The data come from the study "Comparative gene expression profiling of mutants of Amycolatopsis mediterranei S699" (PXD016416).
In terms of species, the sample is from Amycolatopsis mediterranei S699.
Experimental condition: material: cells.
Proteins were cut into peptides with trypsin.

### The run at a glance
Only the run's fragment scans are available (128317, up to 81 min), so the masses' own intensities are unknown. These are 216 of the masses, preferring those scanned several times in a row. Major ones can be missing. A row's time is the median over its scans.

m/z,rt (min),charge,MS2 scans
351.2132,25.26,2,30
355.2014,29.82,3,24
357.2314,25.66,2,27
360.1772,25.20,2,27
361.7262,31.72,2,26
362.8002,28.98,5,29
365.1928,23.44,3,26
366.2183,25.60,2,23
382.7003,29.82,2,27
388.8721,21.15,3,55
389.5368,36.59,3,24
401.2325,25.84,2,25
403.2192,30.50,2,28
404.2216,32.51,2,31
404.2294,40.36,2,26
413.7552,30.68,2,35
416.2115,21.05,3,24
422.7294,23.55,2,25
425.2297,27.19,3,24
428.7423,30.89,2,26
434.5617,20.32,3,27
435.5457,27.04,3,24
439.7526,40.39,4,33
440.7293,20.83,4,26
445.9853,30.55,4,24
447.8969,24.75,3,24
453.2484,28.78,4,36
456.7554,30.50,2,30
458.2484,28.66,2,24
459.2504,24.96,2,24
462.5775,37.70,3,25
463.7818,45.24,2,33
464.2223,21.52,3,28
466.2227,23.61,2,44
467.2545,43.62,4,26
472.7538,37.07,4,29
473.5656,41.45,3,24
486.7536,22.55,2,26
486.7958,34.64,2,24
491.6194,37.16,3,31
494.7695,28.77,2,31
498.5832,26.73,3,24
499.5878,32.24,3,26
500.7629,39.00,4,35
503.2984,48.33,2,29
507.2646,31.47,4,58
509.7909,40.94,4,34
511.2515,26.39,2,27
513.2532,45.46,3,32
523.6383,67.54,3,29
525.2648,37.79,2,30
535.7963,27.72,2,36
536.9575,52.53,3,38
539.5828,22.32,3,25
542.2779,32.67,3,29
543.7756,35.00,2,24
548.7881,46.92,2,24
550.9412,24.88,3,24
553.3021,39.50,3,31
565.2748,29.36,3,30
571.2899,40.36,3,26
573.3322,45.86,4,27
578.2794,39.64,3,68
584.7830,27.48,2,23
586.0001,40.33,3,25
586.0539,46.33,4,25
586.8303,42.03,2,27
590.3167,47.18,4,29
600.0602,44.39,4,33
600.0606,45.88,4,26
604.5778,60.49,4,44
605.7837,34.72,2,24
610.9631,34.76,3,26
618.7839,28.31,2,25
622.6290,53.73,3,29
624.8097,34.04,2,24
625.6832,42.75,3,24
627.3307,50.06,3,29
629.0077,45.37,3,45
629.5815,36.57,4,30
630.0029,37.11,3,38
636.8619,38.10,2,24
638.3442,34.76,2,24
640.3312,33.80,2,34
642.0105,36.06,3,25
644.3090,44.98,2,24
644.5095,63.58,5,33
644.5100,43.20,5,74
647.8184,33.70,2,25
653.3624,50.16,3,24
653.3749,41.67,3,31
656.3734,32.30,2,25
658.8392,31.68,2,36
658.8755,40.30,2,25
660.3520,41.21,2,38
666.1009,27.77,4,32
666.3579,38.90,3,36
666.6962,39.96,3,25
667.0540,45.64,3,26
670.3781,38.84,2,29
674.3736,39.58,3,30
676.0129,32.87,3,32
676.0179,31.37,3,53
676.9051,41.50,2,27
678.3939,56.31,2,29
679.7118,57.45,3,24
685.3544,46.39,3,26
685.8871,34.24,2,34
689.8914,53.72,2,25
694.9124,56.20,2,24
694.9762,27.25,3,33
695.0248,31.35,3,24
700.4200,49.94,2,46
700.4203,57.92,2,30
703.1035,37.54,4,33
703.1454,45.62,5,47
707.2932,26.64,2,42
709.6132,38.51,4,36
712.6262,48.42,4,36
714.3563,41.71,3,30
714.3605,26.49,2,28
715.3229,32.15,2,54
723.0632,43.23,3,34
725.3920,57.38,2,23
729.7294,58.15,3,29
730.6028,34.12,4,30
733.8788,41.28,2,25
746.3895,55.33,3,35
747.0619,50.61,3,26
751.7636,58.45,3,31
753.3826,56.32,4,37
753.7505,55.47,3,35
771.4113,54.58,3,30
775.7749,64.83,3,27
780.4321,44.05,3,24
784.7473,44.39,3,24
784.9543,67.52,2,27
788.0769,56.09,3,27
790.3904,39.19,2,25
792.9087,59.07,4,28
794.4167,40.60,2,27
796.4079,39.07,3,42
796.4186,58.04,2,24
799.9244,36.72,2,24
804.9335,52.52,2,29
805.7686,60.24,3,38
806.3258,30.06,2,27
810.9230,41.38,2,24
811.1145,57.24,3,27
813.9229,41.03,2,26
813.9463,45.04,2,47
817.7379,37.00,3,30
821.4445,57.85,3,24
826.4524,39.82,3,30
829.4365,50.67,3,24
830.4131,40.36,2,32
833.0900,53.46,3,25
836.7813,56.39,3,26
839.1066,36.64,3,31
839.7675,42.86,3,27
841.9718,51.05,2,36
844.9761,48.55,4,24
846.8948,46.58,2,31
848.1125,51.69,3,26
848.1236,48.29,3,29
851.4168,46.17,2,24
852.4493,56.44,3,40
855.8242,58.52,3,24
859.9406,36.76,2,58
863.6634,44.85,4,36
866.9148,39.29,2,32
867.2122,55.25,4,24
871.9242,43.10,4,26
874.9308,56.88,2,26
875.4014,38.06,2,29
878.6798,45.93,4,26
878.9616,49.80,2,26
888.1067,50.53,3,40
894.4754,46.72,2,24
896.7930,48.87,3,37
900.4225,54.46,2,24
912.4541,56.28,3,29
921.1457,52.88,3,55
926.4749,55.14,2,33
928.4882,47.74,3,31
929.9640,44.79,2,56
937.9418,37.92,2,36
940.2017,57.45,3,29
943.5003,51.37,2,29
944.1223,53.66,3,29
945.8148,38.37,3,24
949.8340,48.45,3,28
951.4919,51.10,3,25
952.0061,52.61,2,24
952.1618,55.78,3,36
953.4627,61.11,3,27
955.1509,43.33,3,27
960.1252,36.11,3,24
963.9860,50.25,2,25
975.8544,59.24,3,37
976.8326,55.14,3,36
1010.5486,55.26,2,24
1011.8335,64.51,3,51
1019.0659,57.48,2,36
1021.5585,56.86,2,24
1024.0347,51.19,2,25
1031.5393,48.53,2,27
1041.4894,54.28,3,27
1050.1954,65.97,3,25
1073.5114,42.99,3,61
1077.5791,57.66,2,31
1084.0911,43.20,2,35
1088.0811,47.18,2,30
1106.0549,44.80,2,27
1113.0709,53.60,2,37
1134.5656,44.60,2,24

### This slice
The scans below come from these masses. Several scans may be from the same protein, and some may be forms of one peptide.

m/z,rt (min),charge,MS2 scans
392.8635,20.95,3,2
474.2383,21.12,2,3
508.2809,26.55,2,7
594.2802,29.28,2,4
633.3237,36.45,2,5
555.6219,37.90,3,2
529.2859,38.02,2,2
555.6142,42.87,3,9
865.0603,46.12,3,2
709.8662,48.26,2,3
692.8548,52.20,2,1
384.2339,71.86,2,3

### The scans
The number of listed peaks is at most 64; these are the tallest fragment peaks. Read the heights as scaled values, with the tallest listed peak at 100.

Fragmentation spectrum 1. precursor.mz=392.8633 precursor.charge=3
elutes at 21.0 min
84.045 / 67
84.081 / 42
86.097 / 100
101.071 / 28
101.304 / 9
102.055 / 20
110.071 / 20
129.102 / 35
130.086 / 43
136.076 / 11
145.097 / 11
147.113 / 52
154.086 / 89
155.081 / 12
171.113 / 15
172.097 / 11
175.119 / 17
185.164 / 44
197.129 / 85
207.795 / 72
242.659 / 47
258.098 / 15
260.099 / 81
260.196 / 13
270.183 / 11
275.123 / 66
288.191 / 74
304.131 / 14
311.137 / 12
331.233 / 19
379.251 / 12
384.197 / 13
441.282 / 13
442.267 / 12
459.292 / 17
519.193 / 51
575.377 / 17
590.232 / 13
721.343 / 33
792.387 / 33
Likeliest peptide: HHEDAQQALK - 99%
Fragment annotation:
147.11  y1
260.20  y2
331.23  y3
459.29  y4
275.12  b2
519.19  b4
260.10  b4²⁺
590.23  b5
129.10  y1-H2O
130.09  y1-NH3
441.28  y4-H2O
442.27  y4-NH3
84.05  imm(E-H2O)
84.08  imm(K-NH3)
86.10  imm(L/I)
101.07  imm(Q)
102.06  imm(E)
110.07  imm(H)

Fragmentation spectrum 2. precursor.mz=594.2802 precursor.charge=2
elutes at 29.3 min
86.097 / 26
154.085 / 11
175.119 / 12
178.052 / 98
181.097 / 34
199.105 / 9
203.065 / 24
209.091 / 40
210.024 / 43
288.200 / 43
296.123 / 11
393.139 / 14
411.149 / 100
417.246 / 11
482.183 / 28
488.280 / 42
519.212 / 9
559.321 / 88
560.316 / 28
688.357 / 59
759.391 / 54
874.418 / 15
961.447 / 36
Likeliest peptide: EPSDAEAAELR - 99%
Fragment annotation:
175.12  y1
288.20  y2
417.25  y3
488.28  y4
559.32  y5
688.36  y6
759.39  y7
874.42  y8
961.45  y9
209.09  b2-H2O
296.12  b3-H2O
411.15  b4-H2O
482.18  b5-H2O
199.11  a2
203.07  int. SD
86.10  imm(L/I)

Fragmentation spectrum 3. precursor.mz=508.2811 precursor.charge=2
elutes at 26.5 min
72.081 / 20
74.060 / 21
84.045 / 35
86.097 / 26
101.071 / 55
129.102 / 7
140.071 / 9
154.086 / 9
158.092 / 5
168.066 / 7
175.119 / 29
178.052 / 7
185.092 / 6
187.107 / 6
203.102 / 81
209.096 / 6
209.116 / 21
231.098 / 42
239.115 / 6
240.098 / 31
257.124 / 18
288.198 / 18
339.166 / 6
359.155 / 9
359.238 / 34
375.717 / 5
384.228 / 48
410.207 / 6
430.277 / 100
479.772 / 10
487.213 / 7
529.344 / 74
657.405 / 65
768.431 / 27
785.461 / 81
Likeliest peptide: TEQQVAAIR - 99%
Fragment annotation:
175.12  y1
288.20  y2
359.24  y3
430.28  y4
529.34  y5
657.41  y6
785.46  y7
231.10  b2
359.16  b3
487.21  b4
158.09  y1-NH3
768.43  y7-NH3
74.06  a1
203.10  a2
257.12  int. QQ
72.08  imm(V)
84.05  imm(E-H2O)
86.10  imm(L/I)
101.07  imm(Q)

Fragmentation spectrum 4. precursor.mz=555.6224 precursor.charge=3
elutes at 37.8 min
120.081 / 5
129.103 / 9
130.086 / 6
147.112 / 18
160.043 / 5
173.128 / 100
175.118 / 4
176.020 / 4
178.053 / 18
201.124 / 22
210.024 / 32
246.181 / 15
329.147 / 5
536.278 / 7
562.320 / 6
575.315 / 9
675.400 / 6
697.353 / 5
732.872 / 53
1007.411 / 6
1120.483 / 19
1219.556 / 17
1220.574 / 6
Likeliest peptide: SLAEDYRQDELVVK - 90%
Fragment annotation:
147.11  y1
246.18  y2
173.13  y3²⁺
575.32  y9²⁺
697.35  y11²⁺
732.87  y12²⁺
201.12  b2
129.10  y1-H2O
130.09  y1-NH3

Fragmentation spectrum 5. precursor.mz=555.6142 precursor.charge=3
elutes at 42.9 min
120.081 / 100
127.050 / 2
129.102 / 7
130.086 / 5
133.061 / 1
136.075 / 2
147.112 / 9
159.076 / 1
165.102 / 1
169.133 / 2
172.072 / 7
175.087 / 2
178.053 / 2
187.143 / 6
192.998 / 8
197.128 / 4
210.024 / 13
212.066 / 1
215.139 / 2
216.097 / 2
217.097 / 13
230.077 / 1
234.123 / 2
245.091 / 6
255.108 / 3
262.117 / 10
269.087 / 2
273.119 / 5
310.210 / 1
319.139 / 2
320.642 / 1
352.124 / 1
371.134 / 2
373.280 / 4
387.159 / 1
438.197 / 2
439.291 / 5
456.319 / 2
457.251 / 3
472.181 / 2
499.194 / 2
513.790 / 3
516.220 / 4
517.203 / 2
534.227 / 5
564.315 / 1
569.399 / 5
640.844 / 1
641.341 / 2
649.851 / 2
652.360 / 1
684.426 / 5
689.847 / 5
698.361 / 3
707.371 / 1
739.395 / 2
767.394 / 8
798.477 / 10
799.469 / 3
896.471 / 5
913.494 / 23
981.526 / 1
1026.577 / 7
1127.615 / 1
Likeliest peptide: not identified

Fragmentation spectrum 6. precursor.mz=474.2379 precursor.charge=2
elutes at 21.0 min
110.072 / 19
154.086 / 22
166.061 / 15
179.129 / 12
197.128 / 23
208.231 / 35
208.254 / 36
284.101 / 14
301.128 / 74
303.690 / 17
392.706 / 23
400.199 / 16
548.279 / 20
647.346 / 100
Likeliest peptide: YHVQTSGR - 90%
Fragment annotation:
548.28  y5
647.35  y6
392.71  y7²⁺
301.13  b2
400.20  b3
110.07  imm(H)

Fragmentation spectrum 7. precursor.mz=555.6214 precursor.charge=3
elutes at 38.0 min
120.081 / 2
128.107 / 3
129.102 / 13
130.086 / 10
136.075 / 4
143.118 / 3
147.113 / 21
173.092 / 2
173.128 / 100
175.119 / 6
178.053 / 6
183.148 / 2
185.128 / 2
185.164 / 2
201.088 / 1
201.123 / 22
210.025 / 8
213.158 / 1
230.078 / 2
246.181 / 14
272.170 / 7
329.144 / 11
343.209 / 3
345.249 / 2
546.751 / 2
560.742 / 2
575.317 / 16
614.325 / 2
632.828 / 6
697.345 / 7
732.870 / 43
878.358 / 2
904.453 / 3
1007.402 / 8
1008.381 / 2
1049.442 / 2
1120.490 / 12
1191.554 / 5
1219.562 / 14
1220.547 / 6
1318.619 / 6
Same precursor as scan 4 and at about the same time. Recurring here: that scan's b2, y1, y2, y3²⁺, y9²⁺, y11²⁺ and y12²⁺.
Likeliest peptide: SLAEDYRQDELVVK - 99%
Fragment annotation:
147.11  y1
246.18  y2
345.25  y3
173.13  y3²⁺
575.32  y9²⁺
632.83  y10²⁺
697.35  y11²⁺
732.87  y12²⁺
201.12  b2
129.10  y1-H2O
130.09  y1-NH3
173.09  int. AE-CO
185.13  int. LA
185.16  int. LV-CO
201.09  int. AE
213.16  int. LV
136.08  imm(Y)

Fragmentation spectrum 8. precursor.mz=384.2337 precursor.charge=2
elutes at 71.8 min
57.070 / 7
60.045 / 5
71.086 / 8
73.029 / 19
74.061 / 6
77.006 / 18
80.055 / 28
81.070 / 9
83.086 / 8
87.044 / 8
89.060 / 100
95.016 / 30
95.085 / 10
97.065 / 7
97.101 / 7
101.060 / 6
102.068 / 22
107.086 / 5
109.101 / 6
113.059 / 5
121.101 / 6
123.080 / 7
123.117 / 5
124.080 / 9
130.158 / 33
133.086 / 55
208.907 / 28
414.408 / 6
Likeliest peptide: unknown

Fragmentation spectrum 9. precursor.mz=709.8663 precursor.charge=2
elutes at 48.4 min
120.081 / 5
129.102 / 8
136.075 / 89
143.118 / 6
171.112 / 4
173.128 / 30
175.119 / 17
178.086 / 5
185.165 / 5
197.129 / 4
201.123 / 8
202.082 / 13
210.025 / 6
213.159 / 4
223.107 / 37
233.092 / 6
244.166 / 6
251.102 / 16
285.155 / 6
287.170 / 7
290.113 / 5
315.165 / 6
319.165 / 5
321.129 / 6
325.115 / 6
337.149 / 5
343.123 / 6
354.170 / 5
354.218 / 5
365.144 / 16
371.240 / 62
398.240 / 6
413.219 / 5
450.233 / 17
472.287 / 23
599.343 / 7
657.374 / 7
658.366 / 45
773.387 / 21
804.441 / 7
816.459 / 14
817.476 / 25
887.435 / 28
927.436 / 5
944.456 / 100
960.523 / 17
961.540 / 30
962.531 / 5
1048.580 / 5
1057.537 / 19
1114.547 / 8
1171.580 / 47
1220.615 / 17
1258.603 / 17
Likeliest peptide: unidentified

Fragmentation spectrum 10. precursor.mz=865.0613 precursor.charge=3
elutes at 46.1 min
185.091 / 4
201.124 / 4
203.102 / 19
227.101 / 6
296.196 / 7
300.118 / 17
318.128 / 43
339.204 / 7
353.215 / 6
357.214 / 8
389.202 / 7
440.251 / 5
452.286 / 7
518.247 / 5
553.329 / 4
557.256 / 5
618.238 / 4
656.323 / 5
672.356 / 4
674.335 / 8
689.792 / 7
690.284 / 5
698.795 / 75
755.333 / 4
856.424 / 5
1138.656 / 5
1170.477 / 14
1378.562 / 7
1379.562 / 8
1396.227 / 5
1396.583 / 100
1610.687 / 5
Likeliest peptide: not identified

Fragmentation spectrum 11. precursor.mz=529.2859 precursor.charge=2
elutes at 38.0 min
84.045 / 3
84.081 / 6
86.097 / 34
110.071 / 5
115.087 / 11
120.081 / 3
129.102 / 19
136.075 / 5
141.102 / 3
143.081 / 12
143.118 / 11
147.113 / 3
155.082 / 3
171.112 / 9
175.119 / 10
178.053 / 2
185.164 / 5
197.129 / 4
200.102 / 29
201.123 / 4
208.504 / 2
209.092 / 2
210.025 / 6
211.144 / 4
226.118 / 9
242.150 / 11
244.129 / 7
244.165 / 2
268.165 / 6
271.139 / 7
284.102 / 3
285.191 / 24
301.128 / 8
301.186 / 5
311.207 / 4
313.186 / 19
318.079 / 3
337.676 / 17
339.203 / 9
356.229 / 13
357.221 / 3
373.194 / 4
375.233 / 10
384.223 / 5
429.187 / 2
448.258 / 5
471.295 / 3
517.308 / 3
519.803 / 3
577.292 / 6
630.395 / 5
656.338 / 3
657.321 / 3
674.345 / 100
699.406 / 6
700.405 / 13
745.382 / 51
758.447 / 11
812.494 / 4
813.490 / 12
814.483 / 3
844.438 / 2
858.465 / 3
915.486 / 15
Likeliest peptide: AAGLAPSDLSR - 99%
Fragment annotation:
175.12  y1
375.23  y3
577.29  y5
674.35  y6
337.68  y6²⁺
745.38  y7
373.19  y7²⁺
858.47  y8
915.49  y9
143.08  b2
200.10  b3
313.19  b4
384.22  b5
357.22  y3-H2O
656.34  y6-H2O
657.32  y6-NH3
115.09  a2
285.19  a4
356.23  a5
143.12  int. GL-CO
171.11  int. GL
201.12  int. LS
242.15  int. AGL
339.20  int. GLAP
86.10  imm(L/I)

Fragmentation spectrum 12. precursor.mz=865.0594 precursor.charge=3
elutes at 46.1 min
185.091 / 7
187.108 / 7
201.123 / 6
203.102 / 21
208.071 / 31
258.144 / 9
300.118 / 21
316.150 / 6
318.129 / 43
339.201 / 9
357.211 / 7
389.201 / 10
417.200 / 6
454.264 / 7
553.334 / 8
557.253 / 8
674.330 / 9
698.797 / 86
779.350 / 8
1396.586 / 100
Likeliest peptide: no confident match

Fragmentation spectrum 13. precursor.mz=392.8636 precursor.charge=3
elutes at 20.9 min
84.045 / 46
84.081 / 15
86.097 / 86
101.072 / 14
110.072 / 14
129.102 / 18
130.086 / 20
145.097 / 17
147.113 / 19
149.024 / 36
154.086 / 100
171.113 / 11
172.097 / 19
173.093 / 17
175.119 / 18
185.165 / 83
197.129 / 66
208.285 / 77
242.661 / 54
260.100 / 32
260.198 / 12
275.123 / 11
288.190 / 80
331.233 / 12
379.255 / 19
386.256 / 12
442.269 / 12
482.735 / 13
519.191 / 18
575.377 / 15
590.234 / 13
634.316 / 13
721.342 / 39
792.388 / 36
Same precursor as scan 1 and at about the same time. The peaks in common include scan 1's b2, b4, b4²⁺, b5, y1, y2 and y3.
Likeliest peptide: HHEDAQQALK - 99%
Fragment annotation:
147.11  y1
260.20  y2
331.23  y3
275.12  b2
519.19  b4
260.10  b4²⁺
590.23  b5
129.10  y1-H2O
130.09  y1-NH3
442.27  y4-NH3
84.05  imm(E-H2O)
84.08  imm(K-NH3)
86.10  imm(L/I)
101.07  imm(Q)
110.07  imm(H)

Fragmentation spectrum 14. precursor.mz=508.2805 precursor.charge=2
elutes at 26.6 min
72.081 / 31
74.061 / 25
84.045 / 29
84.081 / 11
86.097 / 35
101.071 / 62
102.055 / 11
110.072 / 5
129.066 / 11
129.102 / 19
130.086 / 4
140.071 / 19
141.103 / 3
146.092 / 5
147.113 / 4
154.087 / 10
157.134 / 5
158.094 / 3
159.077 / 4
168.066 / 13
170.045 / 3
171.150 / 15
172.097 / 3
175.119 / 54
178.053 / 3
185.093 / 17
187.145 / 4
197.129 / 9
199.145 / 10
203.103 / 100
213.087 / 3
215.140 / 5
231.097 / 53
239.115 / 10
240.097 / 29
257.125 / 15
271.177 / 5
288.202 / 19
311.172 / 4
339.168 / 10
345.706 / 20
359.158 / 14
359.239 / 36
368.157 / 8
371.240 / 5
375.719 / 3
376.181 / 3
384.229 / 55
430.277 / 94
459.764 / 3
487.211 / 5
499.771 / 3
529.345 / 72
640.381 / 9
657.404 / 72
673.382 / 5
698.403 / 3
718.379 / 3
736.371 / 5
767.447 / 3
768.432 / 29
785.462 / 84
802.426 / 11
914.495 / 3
The same precursor as scan 3 and at about the same time. The peaks in common include that scan's b4, y1, y2, y3, y4, y5, y6 and y7.
Likeliest peptide: TEQQVAAIR - 99%
Fragment annotation:
175.12  y1
288.20  y2
359.24  y3
430.28  y4
529.35  y5
657.40  y6
785.46  y7
231.10  b2
359.16  b3
487.21  b4
158.09  y1-NH3
271.18  y2-NH3
640.38  y6-NH3
768.43  y7-NH3
213.09  b2-H2O
74.06  a1
203.10  a2
499.77  parent-NH3²⁺
257.13  int. QQ
72.08  imm(V)
84.05  imm(E-H2O)
86.10  imm(L/I)
101.07  imm(Q)
102.06  imm(E)

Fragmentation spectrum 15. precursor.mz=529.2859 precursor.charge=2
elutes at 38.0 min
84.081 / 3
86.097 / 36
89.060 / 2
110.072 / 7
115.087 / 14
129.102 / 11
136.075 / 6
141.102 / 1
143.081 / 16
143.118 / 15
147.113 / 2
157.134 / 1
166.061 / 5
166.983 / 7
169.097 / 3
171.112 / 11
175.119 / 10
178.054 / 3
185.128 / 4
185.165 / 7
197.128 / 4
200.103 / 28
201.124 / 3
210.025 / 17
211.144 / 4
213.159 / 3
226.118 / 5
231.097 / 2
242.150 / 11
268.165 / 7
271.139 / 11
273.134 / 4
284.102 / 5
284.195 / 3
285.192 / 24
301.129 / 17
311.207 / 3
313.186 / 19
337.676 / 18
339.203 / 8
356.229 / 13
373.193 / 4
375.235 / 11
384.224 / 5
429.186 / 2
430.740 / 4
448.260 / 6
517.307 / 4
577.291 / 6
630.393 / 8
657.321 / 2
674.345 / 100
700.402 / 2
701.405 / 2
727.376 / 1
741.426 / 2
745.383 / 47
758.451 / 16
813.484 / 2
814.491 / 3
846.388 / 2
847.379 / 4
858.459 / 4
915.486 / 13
The same precursor as scan 11 and at about the same time. Recurring here: that scan's y3, y5, y6, y6²⁺, y7, y7²⁺, y8 and y9.
Likeliest peptide: AAGLAPSDLSR - 99%
Fragment annotation:
175.12  y1
375.24  y3
577.29  y5
674.35  y6
337.68  y6²⁺
745.38  y7
373.19  y7²⁺
858.46  y8
915.49  y9
143.08  b2
200.10  b3
313.19  b4
384.22  b5
657.32  y6-NH3
727.38  y7-H2O
115.09  a2
285.19  a4
356.23  a5
141.10  int. AP-CO
143.12  int. GL-CO
157.13  int. LA-CO
169.10  int. AP
171.11  int. GL
185.13  int. LA
201.12  int. LS
242.15  int. AGL
339.20  int. GLAP
86.10  imm(L/I)

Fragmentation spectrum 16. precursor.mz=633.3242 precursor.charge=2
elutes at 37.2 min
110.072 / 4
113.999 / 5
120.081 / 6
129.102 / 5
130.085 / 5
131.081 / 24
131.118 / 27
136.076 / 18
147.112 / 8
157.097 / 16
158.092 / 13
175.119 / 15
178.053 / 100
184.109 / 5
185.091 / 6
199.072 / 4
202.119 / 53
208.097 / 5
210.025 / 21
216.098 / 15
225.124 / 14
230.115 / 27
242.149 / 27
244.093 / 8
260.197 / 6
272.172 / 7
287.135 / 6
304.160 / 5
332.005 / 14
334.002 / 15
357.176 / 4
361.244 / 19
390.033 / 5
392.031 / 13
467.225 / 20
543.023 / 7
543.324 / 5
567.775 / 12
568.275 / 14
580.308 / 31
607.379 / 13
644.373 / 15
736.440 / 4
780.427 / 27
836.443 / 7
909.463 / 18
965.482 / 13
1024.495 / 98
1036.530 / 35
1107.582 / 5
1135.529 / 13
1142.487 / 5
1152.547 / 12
Likeliest peptide: IQDESILYER - 99%
Fragment annotation:
175.12  y1
304.16  y2
467.23  y3
580.31  y4
780.43  y6
909.46  y7
1024.50  y8
1152.55  y9
242.15  b2
357.18  b3
158.09  y1-NH3
287.14  y2-NH3
1135.53  y9-NH3
567.78  y9-H2O²⁺
568.28  y9-NH3²⁺
225.12  b2-NH3
136.08  imm(Y)

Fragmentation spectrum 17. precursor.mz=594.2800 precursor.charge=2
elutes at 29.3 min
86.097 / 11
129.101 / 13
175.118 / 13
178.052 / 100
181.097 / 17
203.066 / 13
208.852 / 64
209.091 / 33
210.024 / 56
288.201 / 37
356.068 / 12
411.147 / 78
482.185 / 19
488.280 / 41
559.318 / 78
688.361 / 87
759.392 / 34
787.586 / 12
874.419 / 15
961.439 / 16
Same precursor as scan 2 and at about the same time. Shared peaks include that scan's y1, y2, y4, y5, y6, y7, y8 and y9.
Likeliest peptide: EPSDAEAAELR - 99%
Fragment annotation:
175.12  y1
288.20  y2
488.28  y4
559.32  y5
688.36  y6
759.39  y7
874.42  y8
961.44  y9
209.09  b2-H2O
411.15  b4-H2O
482.19  b5-H2O
203.07  int. SD
86.10  imm(L/I)

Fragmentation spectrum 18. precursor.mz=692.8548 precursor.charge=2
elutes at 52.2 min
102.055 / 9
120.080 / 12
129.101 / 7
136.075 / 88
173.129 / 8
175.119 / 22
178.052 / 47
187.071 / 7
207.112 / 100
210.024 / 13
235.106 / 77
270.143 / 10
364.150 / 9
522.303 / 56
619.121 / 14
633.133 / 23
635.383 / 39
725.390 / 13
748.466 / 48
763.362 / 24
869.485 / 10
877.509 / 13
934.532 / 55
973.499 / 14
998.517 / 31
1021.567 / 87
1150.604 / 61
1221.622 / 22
Likeliest peptide: YAESGELLSFLR - 90%
Fragment annotation:
175.12  y1
522.30  y4
635.38  y5
748.47  y6
877.51  y7
934.53  y8
1021.57  y9
1150.60  y10
235.11  b2
364.15  b3
207.11  a2
187.07  int. GE
102.06  imm(E)
120.08  imm(F)
136.08  imm(Y)

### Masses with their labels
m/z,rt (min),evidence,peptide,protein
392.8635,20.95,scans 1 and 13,HHEDAQQALK,icmF
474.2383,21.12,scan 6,YHVQTSGR,icmF
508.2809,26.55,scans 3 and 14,TEQQVAAIR,icmF
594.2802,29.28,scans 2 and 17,EPSDAEAAELR,icmF
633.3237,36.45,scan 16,IQDESILYER,icmF
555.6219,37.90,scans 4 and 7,SLAEDYRQDELVVK,icmF
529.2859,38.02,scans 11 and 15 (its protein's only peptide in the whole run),AAGLAPSDLSR,Uncharacterized protein (A0A9R0NUR1) (rests on one peptide)
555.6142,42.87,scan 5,no label,-
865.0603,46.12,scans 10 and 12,no label,-
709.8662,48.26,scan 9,no label,-
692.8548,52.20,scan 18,YAESGELLSFLR,icmF
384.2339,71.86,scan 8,no label,-

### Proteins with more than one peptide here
- Scans 1, 2, 3, 4, 6, 7, 13, 14, 16, 17 and 18: 7 peptides of Fused isobutyryl-CoA mutase (icmF, A0A9R0NUS2). These scans cover residues 448-456, 502-515, 543-554, 694-704, 846-853, 965-974 and 1025-1034 of its 1077 residues.